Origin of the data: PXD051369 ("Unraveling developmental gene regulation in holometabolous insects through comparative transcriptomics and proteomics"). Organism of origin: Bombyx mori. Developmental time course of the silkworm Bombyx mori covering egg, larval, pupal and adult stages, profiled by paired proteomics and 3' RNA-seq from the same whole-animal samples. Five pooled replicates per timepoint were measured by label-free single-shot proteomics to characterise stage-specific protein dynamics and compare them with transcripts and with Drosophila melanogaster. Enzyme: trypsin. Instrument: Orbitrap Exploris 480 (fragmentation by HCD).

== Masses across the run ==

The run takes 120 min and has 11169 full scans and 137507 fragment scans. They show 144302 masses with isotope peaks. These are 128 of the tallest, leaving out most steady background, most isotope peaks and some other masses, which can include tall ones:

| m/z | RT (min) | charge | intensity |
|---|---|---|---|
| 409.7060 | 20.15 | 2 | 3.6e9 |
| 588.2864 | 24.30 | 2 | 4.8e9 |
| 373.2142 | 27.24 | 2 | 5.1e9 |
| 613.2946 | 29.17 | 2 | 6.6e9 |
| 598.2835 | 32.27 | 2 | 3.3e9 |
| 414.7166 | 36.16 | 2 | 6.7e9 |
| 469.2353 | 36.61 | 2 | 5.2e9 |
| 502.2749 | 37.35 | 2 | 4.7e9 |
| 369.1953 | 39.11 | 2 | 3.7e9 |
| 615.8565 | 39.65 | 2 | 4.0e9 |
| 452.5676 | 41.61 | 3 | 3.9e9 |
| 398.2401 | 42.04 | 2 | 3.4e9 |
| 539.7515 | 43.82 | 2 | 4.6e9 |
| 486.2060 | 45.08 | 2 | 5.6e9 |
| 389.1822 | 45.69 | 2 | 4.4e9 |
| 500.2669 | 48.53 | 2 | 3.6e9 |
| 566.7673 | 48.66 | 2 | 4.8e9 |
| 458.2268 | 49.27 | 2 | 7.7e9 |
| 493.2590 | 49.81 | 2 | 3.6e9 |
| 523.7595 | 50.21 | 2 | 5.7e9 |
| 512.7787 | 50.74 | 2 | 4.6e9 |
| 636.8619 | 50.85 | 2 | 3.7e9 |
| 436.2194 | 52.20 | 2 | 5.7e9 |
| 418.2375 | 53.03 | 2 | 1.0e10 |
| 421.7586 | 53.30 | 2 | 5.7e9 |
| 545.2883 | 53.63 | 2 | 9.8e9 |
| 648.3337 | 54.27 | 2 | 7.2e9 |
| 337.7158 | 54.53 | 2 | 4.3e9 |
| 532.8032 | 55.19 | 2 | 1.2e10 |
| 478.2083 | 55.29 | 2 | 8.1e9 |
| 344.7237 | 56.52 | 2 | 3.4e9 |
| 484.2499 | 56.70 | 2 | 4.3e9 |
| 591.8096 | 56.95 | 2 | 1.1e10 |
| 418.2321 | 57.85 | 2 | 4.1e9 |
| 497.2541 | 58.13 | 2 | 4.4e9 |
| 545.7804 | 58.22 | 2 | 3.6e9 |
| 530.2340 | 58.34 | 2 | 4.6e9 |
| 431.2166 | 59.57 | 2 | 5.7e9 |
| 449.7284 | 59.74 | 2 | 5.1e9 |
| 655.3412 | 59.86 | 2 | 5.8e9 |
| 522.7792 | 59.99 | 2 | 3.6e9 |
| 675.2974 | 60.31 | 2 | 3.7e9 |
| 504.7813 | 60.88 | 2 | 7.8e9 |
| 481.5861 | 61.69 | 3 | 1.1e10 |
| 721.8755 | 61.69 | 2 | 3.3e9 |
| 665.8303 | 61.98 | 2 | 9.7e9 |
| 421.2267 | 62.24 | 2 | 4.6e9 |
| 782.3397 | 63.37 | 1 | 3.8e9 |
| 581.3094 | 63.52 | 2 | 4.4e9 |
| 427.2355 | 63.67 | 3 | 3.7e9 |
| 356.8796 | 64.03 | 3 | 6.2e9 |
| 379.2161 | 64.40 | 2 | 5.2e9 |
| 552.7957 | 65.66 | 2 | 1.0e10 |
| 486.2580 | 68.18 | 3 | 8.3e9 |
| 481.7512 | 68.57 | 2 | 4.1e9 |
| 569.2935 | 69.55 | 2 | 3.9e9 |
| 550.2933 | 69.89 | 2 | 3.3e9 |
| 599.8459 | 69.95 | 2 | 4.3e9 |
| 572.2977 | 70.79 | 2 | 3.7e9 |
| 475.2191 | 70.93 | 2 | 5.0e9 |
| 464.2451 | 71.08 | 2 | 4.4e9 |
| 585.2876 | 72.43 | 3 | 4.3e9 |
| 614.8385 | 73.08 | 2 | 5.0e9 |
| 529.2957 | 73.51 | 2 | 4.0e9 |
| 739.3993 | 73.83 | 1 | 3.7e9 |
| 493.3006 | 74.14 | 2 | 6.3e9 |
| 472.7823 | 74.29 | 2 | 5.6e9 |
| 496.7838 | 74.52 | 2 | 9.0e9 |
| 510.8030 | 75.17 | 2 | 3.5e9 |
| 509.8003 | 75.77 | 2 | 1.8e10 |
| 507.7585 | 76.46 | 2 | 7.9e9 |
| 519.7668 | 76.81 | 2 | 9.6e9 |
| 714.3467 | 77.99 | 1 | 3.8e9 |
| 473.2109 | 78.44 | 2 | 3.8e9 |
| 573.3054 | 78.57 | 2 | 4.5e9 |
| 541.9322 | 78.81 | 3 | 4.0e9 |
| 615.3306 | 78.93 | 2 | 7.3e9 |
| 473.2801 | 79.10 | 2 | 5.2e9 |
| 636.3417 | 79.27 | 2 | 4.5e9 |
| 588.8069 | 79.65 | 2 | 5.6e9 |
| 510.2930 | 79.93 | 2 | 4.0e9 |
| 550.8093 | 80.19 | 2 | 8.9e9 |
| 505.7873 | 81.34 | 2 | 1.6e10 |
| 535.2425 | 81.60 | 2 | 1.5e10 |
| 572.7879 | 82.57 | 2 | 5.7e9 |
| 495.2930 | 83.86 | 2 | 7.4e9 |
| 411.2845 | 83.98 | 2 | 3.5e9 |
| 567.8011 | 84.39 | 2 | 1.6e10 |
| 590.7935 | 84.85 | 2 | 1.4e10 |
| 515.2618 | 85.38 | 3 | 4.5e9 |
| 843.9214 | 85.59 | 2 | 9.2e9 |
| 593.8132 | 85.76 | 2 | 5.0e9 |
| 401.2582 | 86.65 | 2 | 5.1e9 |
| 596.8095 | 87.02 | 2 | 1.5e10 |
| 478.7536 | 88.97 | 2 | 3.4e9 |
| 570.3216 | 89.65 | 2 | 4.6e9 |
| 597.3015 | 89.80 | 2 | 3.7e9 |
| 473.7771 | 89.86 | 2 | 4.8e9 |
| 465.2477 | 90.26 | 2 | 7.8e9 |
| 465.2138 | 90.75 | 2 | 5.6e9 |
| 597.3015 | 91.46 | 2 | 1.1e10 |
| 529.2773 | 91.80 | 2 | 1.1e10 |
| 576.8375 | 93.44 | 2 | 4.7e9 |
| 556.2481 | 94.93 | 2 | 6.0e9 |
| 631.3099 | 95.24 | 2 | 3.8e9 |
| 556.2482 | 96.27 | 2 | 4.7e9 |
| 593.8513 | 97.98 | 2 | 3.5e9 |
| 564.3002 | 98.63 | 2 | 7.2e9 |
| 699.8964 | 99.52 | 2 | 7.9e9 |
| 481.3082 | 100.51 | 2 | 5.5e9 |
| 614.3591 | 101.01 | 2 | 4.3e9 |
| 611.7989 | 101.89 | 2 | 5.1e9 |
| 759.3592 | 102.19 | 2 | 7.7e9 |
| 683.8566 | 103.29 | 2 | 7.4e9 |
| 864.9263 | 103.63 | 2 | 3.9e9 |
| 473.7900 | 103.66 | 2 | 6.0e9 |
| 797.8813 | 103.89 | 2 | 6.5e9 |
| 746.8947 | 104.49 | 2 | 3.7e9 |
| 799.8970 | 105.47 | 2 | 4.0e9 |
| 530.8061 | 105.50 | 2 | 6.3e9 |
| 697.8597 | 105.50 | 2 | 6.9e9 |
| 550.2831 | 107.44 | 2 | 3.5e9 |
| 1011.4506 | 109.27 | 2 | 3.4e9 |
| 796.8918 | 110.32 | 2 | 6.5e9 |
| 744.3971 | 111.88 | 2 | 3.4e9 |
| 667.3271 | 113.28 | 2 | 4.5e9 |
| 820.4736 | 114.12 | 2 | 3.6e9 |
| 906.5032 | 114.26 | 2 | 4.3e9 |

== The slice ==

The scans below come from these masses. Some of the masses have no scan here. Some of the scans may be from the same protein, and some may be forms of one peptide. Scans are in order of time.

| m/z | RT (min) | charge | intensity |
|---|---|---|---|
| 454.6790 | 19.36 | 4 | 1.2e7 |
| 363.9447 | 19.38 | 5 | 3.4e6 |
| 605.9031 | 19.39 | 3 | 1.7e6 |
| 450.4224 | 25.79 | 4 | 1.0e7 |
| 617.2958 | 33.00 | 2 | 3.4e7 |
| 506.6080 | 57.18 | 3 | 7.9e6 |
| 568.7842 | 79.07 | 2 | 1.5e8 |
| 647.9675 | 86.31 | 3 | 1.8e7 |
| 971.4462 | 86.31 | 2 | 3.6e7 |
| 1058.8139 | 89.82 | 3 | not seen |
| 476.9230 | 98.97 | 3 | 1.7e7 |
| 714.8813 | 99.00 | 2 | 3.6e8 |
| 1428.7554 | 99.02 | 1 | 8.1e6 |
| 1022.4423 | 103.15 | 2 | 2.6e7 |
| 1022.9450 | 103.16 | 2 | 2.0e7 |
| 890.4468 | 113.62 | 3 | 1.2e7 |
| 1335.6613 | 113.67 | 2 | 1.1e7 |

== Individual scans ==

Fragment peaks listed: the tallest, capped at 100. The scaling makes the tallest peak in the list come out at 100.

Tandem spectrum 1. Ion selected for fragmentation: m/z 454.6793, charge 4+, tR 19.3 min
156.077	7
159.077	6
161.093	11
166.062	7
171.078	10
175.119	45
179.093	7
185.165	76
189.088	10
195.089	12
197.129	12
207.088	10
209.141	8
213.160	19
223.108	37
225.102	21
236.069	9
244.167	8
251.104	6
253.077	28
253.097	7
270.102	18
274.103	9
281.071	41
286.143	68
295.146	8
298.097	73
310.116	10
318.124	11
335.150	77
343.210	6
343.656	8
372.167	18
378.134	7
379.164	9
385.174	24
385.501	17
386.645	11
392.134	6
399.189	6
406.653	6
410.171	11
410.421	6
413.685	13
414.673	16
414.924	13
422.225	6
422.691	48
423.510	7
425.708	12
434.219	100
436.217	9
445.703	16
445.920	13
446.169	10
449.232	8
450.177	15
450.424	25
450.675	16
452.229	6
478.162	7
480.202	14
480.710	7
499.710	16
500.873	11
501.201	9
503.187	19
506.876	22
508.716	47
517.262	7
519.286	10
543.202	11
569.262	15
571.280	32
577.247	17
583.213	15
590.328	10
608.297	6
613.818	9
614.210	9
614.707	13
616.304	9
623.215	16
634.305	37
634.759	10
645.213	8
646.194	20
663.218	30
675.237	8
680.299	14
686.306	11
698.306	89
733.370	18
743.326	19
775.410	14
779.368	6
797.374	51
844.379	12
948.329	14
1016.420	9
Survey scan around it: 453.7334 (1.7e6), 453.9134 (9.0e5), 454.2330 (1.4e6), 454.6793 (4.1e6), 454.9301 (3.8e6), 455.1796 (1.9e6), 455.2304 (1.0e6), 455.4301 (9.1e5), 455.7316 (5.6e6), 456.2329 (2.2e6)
Marked peaks: 159.077 int. TG, 175.119 y1, 195.089 int. HG, 223.108 int. SY-CO, 251.104 int. SY, 270.102 a2, 274.103 int. GDT, 286.143 y4++, 298.097 b2, 310.116 int. DHG, 318.124 y2-NH3, 335.150 y2, 343.656 y5++, 372.167 y6++, 413.685 y7-H2O++, 414.673 y14++++, 414.924 y14++++ 13C, 422.691 y7++, 423.510 y11+++, 434.219 y3, 450.177 precursor-H2O++++, 450.424 precursor-NH3++++, 450.675 precursor-NH3++++ 13C, 480.202 y8++, 499.710 y9-H2O++, 503.187 int. HSYD, 506.876 y13+++, 508.716 y9++, 571.280 y4, 577.247 y10++, 614.210 b11-H2O++, 614.707 b11-H2O++ 13C, 623.215 b11++, 634.759 y11++, 645.213 b5-H2O, 663.218 b5, 686.306 y5, 743.326 y6, 844.379 y7, 1016.420 y9
Suggested sequence: C(cam)HSYDHGDTGDHVC(cam)R
How sure: 99%

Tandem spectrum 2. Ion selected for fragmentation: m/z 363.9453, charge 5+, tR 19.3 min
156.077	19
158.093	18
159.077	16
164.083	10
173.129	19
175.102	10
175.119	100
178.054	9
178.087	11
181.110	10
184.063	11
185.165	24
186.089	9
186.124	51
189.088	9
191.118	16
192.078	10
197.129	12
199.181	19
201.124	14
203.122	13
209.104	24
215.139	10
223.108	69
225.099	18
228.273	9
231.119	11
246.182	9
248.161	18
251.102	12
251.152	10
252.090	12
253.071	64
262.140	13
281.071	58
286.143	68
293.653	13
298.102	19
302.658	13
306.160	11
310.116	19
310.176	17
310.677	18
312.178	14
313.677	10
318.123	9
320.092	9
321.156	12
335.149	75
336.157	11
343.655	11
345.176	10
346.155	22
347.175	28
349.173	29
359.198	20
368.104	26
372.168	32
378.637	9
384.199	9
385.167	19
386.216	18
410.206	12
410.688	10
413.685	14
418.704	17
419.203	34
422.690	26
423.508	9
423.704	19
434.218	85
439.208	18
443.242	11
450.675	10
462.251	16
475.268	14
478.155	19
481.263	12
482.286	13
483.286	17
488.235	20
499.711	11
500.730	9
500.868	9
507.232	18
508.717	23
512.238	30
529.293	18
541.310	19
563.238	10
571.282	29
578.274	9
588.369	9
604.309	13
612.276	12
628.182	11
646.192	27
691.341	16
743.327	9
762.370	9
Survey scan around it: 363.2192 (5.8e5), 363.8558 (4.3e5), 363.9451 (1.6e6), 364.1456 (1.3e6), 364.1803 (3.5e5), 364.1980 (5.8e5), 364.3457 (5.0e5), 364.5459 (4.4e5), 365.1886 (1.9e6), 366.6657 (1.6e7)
Same neutral mass as scan 1, at another charge and at about the same time. Shared peaks include scan 1's y4, y4++, y5++, y6, y6++, y7++, y9++ and y11+++.
Marked peaks: 158.093 y1-NH3, 175.119 y1, 184.063 b3-H2O++, 286.143 y4++, 298.102 b2, 310.116 int. DHG, 318.123 y2-NH3, 335.149 y2, 343.655 y5++, 372.168 y6++, 385.167 y10+++, 413.685 y7-H2O++, 422.690 y7++, 423.508 y11+++, 434.218 y3, 499.711 y9-H2O++, 508.717 y9++, 571.282 y4, 743.327 y6
Suggested sequence: C(cam)HSYDHGDTGDHVC(cam)R
How sure: 99%

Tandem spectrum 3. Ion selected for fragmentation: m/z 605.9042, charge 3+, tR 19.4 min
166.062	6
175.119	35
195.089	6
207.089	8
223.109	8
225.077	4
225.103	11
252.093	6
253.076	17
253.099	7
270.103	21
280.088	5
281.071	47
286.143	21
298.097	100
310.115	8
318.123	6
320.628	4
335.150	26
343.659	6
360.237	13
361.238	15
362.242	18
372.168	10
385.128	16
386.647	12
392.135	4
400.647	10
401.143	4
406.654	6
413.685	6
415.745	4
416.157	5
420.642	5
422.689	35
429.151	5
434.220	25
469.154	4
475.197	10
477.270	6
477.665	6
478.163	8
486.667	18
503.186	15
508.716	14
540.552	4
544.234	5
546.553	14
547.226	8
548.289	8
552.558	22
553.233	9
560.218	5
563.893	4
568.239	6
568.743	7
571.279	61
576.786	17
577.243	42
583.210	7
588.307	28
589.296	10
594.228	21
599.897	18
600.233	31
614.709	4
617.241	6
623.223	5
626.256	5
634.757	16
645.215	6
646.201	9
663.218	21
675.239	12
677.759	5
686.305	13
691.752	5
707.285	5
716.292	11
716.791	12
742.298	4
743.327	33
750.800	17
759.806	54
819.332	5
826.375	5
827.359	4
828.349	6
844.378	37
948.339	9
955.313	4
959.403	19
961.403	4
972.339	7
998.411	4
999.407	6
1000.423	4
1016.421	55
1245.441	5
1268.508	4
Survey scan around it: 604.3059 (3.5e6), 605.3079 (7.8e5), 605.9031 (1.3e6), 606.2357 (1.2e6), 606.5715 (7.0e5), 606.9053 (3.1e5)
The same neutral mass as scan 2, at another charge and at about the same time. Shared peaks include that scan's y3, y4, y4++, y5++, y6, y6++, y7++ and y9++.
Marked peaks: 175.119 y1, 195.089 int. HG, 270.103 a2, 280.088 b2-H2O, 286.143 y4++, 298.097 b2, 310.115 int. DHG, 318.123 y2-NH3, 335.150 y2, 343.659 y5++, 372.168 y6++, 385.128 b3, 400.647 b6++, 413.685 y7-H2O++, 416.157 int. YDH, 422.689 y7++, 429.151 b7++, 434.220 y3, 477.665 b8-H2O++, 478.163 b8-H2O++ 13C, 486.667 b8++, 508.716 y9++, 552.558 y14+++, 568.239 y10-H2O++, 568.743 y10-H2O++ 13C, 571.279 y4, 577.243 y10++, 599.897 precursor-H2O+++, 600.233 precursor-NH3+++, 623.223 b11++, 626.256 y11-NH3++, 634.757 y11++, 645.215 b5-H2O, 663.218 b5, 686.305 y5, 691.752 b12++, 707.285 y12-H2O++, 716.292 y12++, 716.791 y12++ 13C, 743.327 y6, 750.800 y13-H2O++, 759.806 y13++, 819.332 y14-H2O++, 826.375 y7-H2O, 827.359 y7-NH3, 828.349 y14++, 844.378 y7, 959.403 y8, 972.339 b8, 998.411 y9-H2O, 999.407 y9-NH3, 1016.421 y9, 1245.441 b11, 1268.508 y11
Suggested sequence: C(cam)HSYDHGDTGDHVC(cam)R
How sure: 99%

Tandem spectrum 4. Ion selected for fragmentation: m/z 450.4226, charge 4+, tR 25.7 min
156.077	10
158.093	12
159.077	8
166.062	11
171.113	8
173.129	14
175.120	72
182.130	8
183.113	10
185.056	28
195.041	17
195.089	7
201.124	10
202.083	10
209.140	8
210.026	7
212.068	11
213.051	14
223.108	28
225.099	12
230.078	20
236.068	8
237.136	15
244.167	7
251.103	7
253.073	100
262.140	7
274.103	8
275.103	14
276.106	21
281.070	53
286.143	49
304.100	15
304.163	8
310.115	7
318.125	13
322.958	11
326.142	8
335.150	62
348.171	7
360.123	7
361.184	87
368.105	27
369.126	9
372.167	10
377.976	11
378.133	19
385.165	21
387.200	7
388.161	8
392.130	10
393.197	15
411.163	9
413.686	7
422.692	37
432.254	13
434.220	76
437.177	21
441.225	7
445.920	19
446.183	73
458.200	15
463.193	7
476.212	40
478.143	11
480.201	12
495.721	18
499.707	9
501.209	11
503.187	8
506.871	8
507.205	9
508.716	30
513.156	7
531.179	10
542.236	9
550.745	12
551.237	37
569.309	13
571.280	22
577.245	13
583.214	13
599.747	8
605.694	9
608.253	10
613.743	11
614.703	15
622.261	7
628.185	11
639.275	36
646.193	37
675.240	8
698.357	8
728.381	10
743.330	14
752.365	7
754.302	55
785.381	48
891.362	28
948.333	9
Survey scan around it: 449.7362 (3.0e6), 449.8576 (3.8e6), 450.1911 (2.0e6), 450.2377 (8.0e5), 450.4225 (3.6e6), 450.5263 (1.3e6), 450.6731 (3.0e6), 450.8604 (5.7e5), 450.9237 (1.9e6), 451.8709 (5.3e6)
Relative to scan 1, this peptide measures about 17.03 Da lighter. Recurring here: scan 1's y4++, y6, y6++, y7++, y8++, y9++, y10++ and y13+++. Shifted by that mass, divided by the ion's charge: that scan's b2 to 281.070, b5 to 646.193, b11++ to 614.703.
Marked peaks: 158.093 y1-NH3, 159.077 int. TG, 175.120 y1, 195.089 int. HG, 209.140 int. HV-CO, 223.108 int. SY-CO, 225.099 int. HS, 237.136 int. HV, 251.103 int. SY, 253.073 a2, 274.103 int. GDT, 281.070 b2, 286.143 y4++, 310.115 int. DHG, 318.125 y2-NH3, 335.150 y2, 368.105 b3, 372.167 y6++, 385.165 y10+++, 388.161 int. HSY, 392.130 b6++, 411.163 int. HGDT, 413.686 y7-H2O++, 422.692 y7++, 434.220 y3, 445.920 precursor-H2O++++, 480.201 y8++, 499.707 y9-H2O++, 503.187 int. HSYD, 506.871 y13+++, 507.205 y13+++ 13C, 508.716 y9++, 513.156 b4-H2O, 571.280 y4, 577.245 y10++, 605.694 b11-H2O++, 614.703 b11++, 628.185 b5-H2O, 646.193 b5, 743.330 y6
Suggested sequence: C(pyrocam)HSYDHGDTGDHVC(cam)R
How sure: 75%

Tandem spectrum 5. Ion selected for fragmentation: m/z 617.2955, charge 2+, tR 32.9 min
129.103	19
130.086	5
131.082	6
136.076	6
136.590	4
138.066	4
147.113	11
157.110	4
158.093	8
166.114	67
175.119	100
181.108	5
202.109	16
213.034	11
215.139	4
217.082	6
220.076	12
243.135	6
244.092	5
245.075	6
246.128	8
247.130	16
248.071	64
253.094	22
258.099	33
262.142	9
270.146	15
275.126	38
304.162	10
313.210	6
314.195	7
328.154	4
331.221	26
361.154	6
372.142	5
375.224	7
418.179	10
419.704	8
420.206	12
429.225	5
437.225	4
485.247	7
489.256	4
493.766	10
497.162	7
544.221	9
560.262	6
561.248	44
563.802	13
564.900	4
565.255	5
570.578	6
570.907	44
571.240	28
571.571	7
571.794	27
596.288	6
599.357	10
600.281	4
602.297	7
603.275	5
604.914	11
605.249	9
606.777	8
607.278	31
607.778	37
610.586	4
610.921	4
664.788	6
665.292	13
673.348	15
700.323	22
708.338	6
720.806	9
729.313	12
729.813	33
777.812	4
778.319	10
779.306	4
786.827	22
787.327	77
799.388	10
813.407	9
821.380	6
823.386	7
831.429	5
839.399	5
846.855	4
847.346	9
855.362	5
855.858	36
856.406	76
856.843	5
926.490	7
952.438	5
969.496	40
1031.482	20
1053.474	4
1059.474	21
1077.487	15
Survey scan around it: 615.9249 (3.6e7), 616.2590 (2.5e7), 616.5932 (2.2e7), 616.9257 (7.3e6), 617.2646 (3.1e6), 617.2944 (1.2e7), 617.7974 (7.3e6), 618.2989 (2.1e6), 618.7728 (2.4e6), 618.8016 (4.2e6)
Marked peaks: 157.110 y1-H2O, 158.093 y1-NH3, 175.119 y1, 220.076 a2, 248.071 b2, 304.162 y2, 361.154 b3, 418.179 b4, 437.225 y7++, 485.247 y8-NH3++, 493.766 y8++, 544.221 y4-NH3, 561.248 y4, 673.348 b6, 700.323 y5-NH3, 799.388 y6-NH3, 856.406 y7-NH3, 969.496 y8-NH3, 1031.482 a9, 1059.474 b9
Suggested sequence: SC(cam)LGVRPC(cam)ER
How sure: 99%

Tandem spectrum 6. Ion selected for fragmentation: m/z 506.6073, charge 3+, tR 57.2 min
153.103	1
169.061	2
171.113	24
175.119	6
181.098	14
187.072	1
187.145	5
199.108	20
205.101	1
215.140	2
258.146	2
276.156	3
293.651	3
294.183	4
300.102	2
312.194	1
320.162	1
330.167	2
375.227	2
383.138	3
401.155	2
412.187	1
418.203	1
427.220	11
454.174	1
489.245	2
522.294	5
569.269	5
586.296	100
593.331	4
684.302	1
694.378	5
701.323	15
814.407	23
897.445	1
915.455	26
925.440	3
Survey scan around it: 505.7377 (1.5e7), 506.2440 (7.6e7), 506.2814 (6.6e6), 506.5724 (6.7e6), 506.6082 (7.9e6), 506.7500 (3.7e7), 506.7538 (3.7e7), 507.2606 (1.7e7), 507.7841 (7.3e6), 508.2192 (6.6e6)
Marked peaks: no assignments
Suggested sequence: no reliable match

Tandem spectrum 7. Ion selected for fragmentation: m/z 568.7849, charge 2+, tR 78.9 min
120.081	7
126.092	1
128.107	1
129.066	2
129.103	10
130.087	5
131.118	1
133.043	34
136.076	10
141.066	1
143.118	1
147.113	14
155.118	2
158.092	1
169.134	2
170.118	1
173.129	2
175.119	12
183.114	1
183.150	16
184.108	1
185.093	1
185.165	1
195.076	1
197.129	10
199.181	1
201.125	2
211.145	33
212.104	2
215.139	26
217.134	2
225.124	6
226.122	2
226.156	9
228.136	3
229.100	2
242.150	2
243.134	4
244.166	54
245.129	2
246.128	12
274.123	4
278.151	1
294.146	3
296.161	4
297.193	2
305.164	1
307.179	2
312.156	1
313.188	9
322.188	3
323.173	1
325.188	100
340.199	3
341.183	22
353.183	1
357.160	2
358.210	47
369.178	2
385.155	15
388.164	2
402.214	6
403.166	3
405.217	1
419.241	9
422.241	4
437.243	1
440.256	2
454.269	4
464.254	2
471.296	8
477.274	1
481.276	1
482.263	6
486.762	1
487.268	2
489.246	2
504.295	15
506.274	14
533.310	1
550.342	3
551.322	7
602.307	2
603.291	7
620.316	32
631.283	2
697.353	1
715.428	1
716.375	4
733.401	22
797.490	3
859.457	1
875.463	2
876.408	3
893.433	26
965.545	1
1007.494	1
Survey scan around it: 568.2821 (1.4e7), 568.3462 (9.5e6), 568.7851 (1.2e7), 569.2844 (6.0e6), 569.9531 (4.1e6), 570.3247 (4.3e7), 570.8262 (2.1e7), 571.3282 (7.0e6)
Marked peaks: 120.081 imm. F, 133.043 imm. C(cam), 158.092 y1-NH3, 175.119 y1, 215.139 a2, 225.124 b2-H2O, 243.134 b2, 245.129 y4-NH3++, 305.164 y2-NH3, 322.188 y2, 385.155 b3-H2O, 388.164 int. C(cam)LN, 402.214 y3-NH3, 403.166 b3, 419.241 y3, 489.246 y4-NH3, 506.274 y4, 602.307 y5-H2O, 603.291 y5-NH3, 620.316 y5, 716.375 y6-NH3, 733.401 y6, 876.408 y7-NH3, 893.433 y7
Suggested sequence: ELC(cam)LNSPFR with an M+1 precursor
How sure: 99%

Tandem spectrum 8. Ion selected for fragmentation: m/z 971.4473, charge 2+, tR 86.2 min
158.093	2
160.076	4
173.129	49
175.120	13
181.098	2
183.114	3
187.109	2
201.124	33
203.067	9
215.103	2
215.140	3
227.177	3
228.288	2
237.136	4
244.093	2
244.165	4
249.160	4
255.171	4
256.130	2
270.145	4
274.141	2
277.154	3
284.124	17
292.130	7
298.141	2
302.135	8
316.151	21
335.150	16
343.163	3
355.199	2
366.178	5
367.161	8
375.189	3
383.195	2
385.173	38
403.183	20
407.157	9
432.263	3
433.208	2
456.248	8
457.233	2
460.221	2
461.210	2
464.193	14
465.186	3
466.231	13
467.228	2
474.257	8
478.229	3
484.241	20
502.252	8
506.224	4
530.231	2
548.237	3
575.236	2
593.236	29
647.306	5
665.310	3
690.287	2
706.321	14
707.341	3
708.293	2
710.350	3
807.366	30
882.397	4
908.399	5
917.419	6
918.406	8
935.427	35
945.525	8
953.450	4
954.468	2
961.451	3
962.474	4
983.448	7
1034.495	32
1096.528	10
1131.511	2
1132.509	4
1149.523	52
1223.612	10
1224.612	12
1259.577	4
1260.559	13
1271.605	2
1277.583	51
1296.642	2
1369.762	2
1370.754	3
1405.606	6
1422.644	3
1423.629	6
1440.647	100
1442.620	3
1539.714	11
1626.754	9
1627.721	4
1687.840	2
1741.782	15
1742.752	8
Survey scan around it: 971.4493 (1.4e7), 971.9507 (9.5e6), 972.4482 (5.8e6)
Marked peaks: 158.093 y1-NH3, 173.129 a2, 175.120 y1, 183.114 b2-H2O, 187.109 int. SV, 201.124 b2, 203.067 int. DS, 215.103 int. VD, 215.140 int. TI, 244.093 int. QD, 284.124 int. VDS-H2O, 292.130 int. YQ, 298.141 b3-H2O, 302.135 int. VDS, 316.151 b3, 335.150 y2, 343.163 int. QDV, 375.189 a4, 385.173 b4-H2O, 403.183 b4, 407.157 int. YQD, 464.193 y3, 474.257 a5, 478.229 int. SVYQ, 484.241 b5-H2O, 502.252 b5, 506.224 int. VYQD, 593.236 y4, 647.306 b6-H2O, 665.310 b6, 706.321 y5, 807.366 y6, 908.399 b8, 917.419 y7-H2O, 918.406 y7-NH3, 935.427 y7, 1034.495 y8, 1131.511 y9-H2O, 1149.523 y9, 1259.577 y10-H2O, 1260.559 y10-NH3, 1277.583 y10, 1422.644 y11-H2O, 1423.629 y11-NH3, 1440.647 y11, 1539.714 y12, 1626.754 y13, 1741.782 y14
Suggested sequence: TVDSVYQDVQTIEEC(cam)R
How sure: 99%

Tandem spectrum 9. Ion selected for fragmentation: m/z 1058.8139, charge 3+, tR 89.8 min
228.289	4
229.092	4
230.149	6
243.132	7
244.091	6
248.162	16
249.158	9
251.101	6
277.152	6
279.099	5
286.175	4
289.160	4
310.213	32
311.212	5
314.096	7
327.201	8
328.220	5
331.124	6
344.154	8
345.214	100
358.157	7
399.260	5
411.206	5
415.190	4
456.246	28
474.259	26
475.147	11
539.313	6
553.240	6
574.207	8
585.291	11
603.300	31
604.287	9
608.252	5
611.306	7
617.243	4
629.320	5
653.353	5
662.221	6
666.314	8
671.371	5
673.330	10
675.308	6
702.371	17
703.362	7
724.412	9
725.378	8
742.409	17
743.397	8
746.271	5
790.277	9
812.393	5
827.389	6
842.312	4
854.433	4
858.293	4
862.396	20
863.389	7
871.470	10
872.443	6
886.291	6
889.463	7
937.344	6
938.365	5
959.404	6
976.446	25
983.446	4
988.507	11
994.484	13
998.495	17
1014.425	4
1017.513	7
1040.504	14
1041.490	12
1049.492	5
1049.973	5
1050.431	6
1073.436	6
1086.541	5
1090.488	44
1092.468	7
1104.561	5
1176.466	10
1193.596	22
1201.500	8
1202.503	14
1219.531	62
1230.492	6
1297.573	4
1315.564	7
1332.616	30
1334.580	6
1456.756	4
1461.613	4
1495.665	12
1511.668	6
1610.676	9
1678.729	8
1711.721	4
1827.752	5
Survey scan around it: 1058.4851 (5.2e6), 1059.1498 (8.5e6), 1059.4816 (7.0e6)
Marked peaks: 229.092 int. NN, 230.149 y2-H2O, 243.132 int. LE, 244.091 int. NE, 248.162 y2, 251.101 int. DY-CO, 279.099 int. DY, 286.175 int. TLA, 310.213 b3-H2O, 327.201 y3-H2O, 328.220 b3, 331.124 int. SNE, 344.154 int. AGTN, 345.214 y3, 399.260 b4, 456.246 y4-H2O, 474.259 y4, 539.313 b6-H2O, 585.291 y5-H2O, 603.300 y5, 653.353 b7-H2O, 671.371 b7, 702.371 y6, 724.412 b8-H2O, 725.378 b8-NH3, 742.409 b8, 862.396 y7, 871.470 b9-H2O, 872.443 b9-NH3, 889.463 b9, 959.404 y8-NH3, 976.446 y8, 1073.436 y9-NH3, 1086.541 b11-H2O, 1090.488 y9, 1104.561 b11, 1201.500 y10-H2O, 1202.503 y10-NH3, 1219.531 y10, 1315.564 y11-NH3, 1332.616 y11, 1495.665 y12, 1610.676 y13, 1678.729 b16, 1711.721 y14
Suggested sequence: ITLAGTNAFQSNEDTDYLENNC(cam)VEEPTK with an M+1 precursor
How sure: 95%

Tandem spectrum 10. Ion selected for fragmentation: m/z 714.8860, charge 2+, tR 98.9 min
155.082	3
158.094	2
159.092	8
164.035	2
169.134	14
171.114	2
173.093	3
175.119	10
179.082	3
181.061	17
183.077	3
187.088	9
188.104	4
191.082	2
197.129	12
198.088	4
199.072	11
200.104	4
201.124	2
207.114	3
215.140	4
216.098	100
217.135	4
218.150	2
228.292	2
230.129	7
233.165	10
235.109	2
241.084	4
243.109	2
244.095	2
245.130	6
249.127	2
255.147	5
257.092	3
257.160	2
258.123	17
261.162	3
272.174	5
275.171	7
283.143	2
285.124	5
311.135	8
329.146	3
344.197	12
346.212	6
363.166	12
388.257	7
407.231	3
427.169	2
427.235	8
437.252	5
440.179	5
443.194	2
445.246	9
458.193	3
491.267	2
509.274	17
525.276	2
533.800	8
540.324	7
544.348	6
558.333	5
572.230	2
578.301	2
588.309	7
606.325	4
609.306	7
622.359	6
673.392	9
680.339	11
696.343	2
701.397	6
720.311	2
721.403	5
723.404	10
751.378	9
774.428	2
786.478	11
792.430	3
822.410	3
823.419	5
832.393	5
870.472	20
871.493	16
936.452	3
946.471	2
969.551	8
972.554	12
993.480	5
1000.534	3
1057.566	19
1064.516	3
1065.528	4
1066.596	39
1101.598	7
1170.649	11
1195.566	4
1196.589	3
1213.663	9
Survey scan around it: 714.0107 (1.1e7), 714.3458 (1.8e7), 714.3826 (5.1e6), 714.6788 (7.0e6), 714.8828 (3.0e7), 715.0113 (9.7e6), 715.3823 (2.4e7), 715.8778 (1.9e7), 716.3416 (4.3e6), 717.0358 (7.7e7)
Marked peaks: 188.104 a2, 198.088 b2-H2O, 199.072 b2-NH3, 216.098 b2, 257.160 y2-H2O, 275.171 y2, 344.197 int. FPV, 346.212 y3, 363.166 b3, 443.194 b4-NH3, 445.246 int. PVFT, 491.267 int. FPVF, 509.274 y4, 533.800 y9++, 558.333 int. PVFTI, 622.359 y5, 723.404 y6, 870.472 y7, 969.551 y8, 1066.596 y9, 1213.663 y10
Suggested sequence: SQFPVFTIYAQK
How sure: 90%
Probably mixed in: AWLGEGLLTASGPR [z=2] - 175.119 y1, 258.123 b2, 272.174 y2, 588.309 y6, 701.397 y7, 1057.566 y11, 1170.649 y12

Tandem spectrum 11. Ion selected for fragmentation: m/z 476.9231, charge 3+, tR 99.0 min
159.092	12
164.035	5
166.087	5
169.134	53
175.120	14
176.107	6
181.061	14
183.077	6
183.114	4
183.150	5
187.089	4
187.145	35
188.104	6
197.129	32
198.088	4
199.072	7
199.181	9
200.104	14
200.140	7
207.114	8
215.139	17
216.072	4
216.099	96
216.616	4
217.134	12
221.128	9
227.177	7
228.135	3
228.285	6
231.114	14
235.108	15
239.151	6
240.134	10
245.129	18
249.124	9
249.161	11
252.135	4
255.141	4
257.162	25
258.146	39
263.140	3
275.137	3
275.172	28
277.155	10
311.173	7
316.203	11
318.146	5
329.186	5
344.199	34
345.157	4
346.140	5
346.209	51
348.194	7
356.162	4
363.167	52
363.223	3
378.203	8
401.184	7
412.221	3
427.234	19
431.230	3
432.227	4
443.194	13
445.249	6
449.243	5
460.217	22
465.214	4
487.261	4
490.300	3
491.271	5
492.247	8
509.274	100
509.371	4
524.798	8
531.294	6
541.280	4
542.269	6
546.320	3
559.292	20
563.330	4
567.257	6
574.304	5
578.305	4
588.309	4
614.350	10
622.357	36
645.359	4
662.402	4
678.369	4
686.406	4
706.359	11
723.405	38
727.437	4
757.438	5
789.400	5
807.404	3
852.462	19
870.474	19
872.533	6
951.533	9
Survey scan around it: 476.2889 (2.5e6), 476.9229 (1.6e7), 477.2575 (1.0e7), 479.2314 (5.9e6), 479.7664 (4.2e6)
Same neutral mass as scan 10, in a different charge state and at about the same time. Recurring here: that scan's b2, b3, y2, y3, y4, y5, y6 and y7.
Marked peaks: 169.134 int. PV-CO, 187.145 int. TI-CO, 188.104 a2, 197.129 int. PV, 198.088 b2-H2O, 199.072 b2-NH3, 200.104 int. AQ, 207.114 int. YA-CO, 215.139 int. TI, 216.099 b2, 217.134 int. FP-CO, 221.128 int. FT-CO, 231.114 int. FT-H2O, 235.108 int. YA, 245.129 int. FP, 249.124 int. FT, 249.161 int. IY-CO, 255.141 y4++, 257.162 y2-H2O, 258.146 y2-NH3, 275.172 y2, 277.155 int. IY, 329.186 y3-NH3, 344.199 int. FPV, 345.157 b3-H2O, 346.140 b3-NH3, 346.209 y3, 348.194 int. VFT, 363.167 b3, 378.203 int. TIY, 432.227 a4, 443.194 b4-NH3, 445.249 int. PVFT, 449.243 int. TIYA, 460.217 b4, 492.247 y4-NH3, 509.274 y4, 524.798 y9-H2O++, 531.294 a5, 541.280 b5-H2O, 559.292 b5, 622.357 y5, 706.359 b6, 723.405 y6, 789.400 b7-H2O, 807.404 b7, 852.462 y7-H2O, 870.474 y7, 951.533 y8-H2O
Suggested sequence: SQFPVFTIYAQK
How sure: 99%

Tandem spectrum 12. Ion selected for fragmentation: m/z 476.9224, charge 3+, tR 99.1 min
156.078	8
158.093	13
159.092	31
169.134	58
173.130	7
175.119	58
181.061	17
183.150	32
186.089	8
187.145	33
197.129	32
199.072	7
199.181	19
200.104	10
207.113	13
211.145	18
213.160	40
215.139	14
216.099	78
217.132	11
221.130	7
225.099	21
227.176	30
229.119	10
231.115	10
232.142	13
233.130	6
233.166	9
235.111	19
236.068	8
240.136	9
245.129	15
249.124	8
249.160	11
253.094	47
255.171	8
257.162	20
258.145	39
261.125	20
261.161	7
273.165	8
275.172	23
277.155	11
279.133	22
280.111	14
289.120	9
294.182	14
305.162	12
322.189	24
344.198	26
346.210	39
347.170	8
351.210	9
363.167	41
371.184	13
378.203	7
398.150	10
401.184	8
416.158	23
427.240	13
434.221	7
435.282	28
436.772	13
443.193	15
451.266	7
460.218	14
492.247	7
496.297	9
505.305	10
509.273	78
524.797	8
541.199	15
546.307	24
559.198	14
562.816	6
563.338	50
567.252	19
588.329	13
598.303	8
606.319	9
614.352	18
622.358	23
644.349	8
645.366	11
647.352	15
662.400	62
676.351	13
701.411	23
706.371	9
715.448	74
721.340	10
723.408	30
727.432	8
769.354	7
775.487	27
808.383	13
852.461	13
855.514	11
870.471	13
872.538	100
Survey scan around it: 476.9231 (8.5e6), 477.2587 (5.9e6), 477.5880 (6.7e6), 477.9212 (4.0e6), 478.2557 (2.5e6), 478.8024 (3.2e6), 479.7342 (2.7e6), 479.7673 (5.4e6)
Same precursor as scan 11 and at about the same time. The peaks in common include scan 11's b3, b4, y2, y3, y4, y5, y6 and y7.
Marked peaks: 199.072 b2-NH3, 216.099 b2, 257.162 y2-H2O, 258.145 y2-NH3, 275.172 y2, 344.198 int. FPV, 346.210 y3, 363.167 b3, 378.203 int. TIY, 443.193 b4-NH3, 460.218 b4, 492.247 y4-NH3, 509.273 y4, 524.797 y9-H2O++, 622.358 y5, 706.371 y6-NH3, 723.408 y6, 852.461 y7-H2O, 870.471 y7
Suggested sequence: SQFPVFTIYAQK
How sure: 99%

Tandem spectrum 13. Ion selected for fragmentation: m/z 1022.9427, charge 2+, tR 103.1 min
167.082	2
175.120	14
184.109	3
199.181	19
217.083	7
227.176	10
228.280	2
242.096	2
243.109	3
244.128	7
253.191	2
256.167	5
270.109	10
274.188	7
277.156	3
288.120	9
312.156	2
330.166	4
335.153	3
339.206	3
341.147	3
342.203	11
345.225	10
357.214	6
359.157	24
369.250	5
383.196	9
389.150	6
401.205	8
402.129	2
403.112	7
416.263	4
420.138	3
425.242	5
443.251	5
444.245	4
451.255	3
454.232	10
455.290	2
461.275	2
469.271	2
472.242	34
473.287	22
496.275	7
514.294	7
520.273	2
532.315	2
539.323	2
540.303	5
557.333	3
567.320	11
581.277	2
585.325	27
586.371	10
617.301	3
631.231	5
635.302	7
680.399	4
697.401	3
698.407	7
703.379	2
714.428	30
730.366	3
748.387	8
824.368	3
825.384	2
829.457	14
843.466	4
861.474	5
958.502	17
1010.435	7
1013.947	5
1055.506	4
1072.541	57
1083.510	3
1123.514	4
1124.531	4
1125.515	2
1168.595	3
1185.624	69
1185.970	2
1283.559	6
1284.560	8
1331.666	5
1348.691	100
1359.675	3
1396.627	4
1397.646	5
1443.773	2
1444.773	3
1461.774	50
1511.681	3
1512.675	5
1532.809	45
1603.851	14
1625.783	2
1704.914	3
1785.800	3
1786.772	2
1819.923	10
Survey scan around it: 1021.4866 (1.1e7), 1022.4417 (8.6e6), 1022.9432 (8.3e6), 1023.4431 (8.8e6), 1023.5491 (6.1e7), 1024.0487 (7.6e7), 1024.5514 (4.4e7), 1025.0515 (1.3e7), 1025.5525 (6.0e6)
Marked peaks: 175.120 y1, 242.096 b2-H2O, 335.153 y2, 402.129 b3-H2O, 403.112 b3-NH3, 420.138 b3, 581.277 y4, 631.231 b5-NH3, 824.368 y6, 1010.435 y8, 1013.947 precursor-NH3++, 1123.514 y9, 1283.559 y10, 1284.560 y10 13C, 1396.627 y11, 1511.681 y12, 1512.675 y12 13C
Suggested sequence: QMC(cam)LDLC(cam)LGENEFVC(cam)R with an M+1 precursor
How sure: 90%

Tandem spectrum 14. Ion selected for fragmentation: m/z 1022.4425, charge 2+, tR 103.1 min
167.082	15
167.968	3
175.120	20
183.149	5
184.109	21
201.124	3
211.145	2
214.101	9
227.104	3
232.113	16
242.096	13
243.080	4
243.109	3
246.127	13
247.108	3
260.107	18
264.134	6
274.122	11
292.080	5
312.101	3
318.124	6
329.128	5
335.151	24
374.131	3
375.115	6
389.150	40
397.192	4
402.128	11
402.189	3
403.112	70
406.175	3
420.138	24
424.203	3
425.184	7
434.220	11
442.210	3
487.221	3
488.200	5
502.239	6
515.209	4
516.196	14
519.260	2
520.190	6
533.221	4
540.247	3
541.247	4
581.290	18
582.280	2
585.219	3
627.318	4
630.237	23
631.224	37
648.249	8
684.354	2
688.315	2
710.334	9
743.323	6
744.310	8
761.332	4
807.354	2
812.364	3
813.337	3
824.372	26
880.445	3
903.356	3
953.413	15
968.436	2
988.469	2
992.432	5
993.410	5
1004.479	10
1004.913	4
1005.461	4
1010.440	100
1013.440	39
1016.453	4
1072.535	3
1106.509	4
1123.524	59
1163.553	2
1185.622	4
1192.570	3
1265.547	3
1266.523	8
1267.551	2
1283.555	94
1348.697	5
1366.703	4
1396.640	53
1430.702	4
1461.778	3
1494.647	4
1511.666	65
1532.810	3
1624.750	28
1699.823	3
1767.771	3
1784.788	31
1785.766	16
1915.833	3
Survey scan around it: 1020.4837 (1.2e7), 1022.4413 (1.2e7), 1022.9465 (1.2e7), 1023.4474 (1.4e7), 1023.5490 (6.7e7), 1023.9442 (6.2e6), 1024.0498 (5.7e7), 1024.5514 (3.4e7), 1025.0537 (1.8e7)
Marked peaks: 175.120 y1, 232.113 a2, 242.096 b2-H2O, 243.080 b2-NH3, 246.127 int. C(cam)L-CO, 260.107 b2, 274.122 int. C(cam)L, 292.080 int. MC(cam), 318.124 y2-NH3, 335.151 y2, 389.150 int. C(cam)LD, 402.128 b3-H2O, 403.112 b3-NH3, 420.138 b3, 434.220 y3, 515.209 b4-H2O, 516.196 b4-NH3, 520.190 int. MC(cam)LD, 533.221 b4, 581.290 y4, 630.237 b5-H2O, 631.224 b5-NH3, 648.249 b5, 710.334 y5, 743.323 b6-H2O, 744.310 b6-NH3, 761.332 b6, 807.354 y6-NH3, 824.372 y6, 903.356 b7-H2O, 953.413 y7, 992.432 y8-H2O, 993.410 y8-NH3, 1010.440 y8, 1013.440 precursor-H2O++, 1123.524 y9, 1265.547 y10-H2O, 1266.523 y10-NH3, 1283.555 y10, 1396.640 y11, 1494.647 y12-NH3, 1511.666 y12, 1624.750 y13, 1767.771 y14-NH3, 1784.788 y14, 1915.833 y15
Suggested sequence: QMC(cam)LDLC(cam)LGENEFVC(cam)R
How sure: 99%

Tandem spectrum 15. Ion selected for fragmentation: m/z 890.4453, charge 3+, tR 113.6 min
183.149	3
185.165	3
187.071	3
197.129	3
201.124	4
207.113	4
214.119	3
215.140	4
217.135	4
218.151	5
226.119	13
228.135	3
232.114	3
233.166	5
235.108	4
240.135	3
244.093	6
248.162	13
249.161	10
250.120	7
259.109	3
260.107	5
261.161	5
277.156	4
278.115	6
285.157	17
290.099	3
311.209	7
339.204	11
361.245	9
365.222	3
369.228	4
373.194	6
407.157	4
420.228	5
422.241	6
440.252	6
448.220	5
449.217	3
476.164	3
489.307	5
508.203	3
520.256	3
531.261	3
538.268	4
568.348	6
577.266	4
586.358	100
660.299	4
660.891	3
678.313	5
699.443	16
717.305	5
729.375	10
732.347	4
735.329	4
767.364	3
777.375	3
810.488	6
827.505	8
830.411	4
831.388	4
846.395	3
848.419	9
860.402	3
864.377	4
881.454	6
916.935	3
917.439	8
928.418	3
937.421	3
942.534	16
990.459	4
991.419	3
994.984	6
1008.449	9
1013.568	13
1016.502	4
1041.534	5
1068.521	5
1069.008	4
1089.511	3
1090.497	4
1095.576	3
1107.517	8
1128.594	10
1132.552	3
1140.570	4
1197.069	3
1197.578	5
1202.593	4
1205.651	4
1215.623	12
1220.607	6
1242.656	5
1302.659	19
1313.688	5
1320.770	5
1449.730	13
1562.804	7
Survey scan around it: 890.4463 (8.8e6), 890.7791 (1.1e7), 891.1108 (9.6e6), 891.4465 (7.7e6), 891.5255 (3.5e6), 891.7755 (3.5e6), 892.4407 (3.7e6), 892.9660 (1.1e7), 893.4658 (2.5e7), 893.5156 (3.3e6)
Marked peaks: 187.071 int. DA, 197.129 int. LT-H2O, 207.113 int. FS-CO, 214.119 int. VN, 215.140 int. LT, 226.119 int. PGA, 232.114 int. C(cam)V-CO, 233.166 int. LF-CO, 235.108 int. FS, 244.093 int. DQ, 248.162 y2, 250.120 int. NY-CO, 260.107 int. C(cam)V, 261.161 int. LF, 278.115 int. NY, 285.157 b3, 290.099 int. SSD, 339.204 int. QLP, 361.245 y3, 373.194 int. LC(cam)V, 407.157 int. NYE, 420.228 a4, 440.252 int. PGALT, 448.220 b4, 489.307 y5, 508.203 int. NYET, 568.348 y6-H2O, 577.266 b5, 586.358 y6, 660.299 b6-H2O, 678.313 b6, 699.443 y7, 735.329 b7, 827.505 y8, 830.411 b8-H2O, 831.388 b8-NH3, 848.419 b8, 942.534 y9, 991.419 b9-NH3, 1008.449 b9, 1013.568 y10, 1089.511 b10-H2O, 1090.497 b10-NH3, 1107.517 b10, 1128.594 y11, 1202.593 b11-H2O, 1215.623 y12, 1220.607 b11, 1302.659 y13, 1449.730 y14, 1562.804 y15
Suggested sequence: AVNYETGLC(cam)VLFSSDADQLPGALTK
How sure: 99%
Probably mixed in: ELSHAFNEIVQFFAK [z=2] - 218.151 y2, 365.222 y3, 538.268 b5, 928.418 b8, 1140.570 b10, 1242.656 y10, 1313.688 y11

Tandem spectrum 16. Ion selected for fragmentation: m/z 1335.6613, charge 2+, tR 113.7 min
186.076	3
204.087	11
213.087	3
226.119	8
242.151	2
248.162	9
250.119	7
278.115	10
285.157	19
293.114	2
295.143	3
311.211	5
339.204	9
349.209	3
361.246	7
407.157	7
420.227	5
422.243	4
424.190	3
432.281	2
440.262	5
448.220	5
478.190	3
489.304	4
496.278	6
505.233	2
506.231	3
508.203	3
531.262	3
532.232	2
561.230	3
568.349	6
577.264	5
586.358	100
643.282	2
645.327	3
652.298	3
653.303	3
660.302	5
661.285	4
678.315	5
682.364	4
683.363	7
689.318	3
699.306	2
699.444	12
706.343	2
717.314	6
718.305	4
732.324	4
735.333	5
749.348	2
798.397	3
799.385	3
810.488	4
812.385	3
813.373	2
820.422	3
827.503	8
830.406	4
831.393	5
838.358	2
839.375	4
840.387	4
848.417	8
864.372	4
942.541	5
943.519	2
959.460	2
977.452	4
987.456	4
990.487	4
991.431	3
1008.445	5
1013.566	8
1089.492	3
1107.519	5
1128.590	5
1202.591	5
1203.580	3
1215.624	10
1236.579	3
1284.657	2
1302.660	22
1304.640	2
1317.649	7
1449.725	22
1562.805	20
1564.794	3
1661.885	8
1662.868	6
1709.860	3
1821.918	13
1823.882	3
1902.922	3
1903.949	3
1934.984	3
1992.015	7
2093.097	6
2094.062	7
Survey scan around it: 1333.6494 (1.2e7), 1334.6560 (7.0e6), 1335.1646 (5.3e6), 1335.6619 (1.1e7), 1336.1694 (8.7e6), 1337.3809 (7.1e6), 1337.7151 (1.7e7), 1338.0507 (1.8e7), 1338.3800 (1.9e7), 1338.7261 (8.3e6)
Marked peaks: 226.119 int. PGA, 242.151 int. QL, 248.162 y2, 250.119 int. NY-CO, 278.115 int. NY, 285.157 b3, 293.114 int. YE, 339.204 int. QLP, 361.246 y3, 407.157 int. NYE, 420.227 a4, 432.281 y4, 448.220 b4, 489.304 y5, 508.203 int. NYET, 568.349 y6-H2O, 577.264 b5, 586.358 y6, 660.302 b6-H2O, 661.285 b6-NH3, 678.315 b6, 699.444 y7, 718.305 b7-NH3, 735.333 b7, 820.422 a8, 827.503 y8, 830.406 b8-H2O, 831.393 b8-NH3, 848.417 b8, 991.431 b9-NH3, 1008.445 b9, 1013.566 y10, 1107.519 b10, 1128.590 y11, 1202.591 b11-H2O, 1203.580 b11-NH3, 1215.624 y12, 1284.657 y13-H2O, 1302.660 y13, 1449.725 y14, 1562.805 y15, 1661.885 y16, 1821.918 y17, 1934.984 y18, 1992.015 y19
Suggested sequence: AVNYETGLC(cam)VLFSSDADQLPGALTK with an M+1 precursor
How sure: 99%

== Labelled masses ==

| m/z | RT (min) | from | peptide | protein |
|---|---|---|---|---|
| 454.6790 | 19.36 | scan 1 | C(cam)HSYDHGDTGDHVC(cam)R | Uncharacterized protein (A0A8R2AQ50) |
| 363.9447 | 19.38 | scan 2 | C(cam)HSYDHGDTGDHVC(cam)R | Uncharacterized protein (A0A8R2AQ50) |
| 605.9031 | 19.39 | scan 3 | C(cam)HSYDHGDTGDHVC(cam)R | Uncharacterized protein (A0A8R2AQ50) |
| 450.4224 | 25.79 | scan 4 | C(pyrocam)HSYDHGDTGDHVC(cam)R (uncertain) | Uncharacterized protein (A0A8R2AQ50), if the peptide is right |
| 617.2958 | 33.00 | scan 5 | SC(cam)LGVRPC(cam)ER | Uncharacterized protein (A0A8R2AQ50) |
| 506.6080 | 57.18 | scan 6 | unknown | - |
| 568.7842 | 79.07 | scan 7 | ELC(cam)LNSPFR with an M+1 precursor | Uncharacterized protein (A0A8R2AQ50) |
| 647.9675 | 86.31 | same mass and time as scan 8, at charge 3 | TVDSVYQDVQTIEEC(cam)R | Uncharacterized protein (A0A8R2AQ50) |
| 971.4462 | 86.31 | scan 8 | TVDSVYQDVQTIEEC(cam)R | Uncharacterized protein (A0A8R2AQ50) |
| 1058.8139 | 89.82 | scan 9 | ITLAGTNAFQSNEDTDYLENNC(cam)VEEPTK with an M+1 precursor | Uncharacterized protein (A0A8R2AQ50) |
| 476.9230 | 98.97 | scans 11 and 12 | SQFPVFTIYAQK | Uncharacterized protein (A0A8R2AQ50) |
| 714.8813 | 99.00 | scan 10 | SQFPVFTIYAQK | Uncharacterized protein (A0A8R2AQ50) |
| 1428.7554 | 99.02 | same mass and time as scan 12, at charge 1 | SQFPVFTIYAQK | Uncharacterized protein (A0A8R2AQ50) |
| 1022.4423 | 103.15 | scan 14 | QMC(cam)LDLC(cam)LGENEFVC(cam)R | Uncharacterized protein (A0A8R2AQ50) |
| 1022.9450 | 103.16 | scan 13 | QMC(cam)LDLC(cam)LGENEFVC(cam)R with an M+1 precursor | Uncharacterized protein (A0A8R2AQ50) |
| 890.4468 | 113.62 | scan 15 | AVNYETGLC(cam)VLFSSDADQLPGALTK | Uncharacterized protein (A0A8R2AQ50) |
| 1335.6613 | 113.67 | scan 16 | AVNYETGLC(cam)VLFSSDADQLPGALTK with an M+1 precursor | Uncharacterized protein (A0A8R2AQ50) |

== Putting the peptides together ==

- Scans 1, 2, 3, 5, 7, 8, 9, 10, 11, 12, 13, 14, 15 and 16: 8 peptides of Uncharacterized protein (A0A8R2AQ50). These scans cover residues 164-210, 236-251, 270-297 and 311-350 of its 751 residues. Scan 4 may belong here too.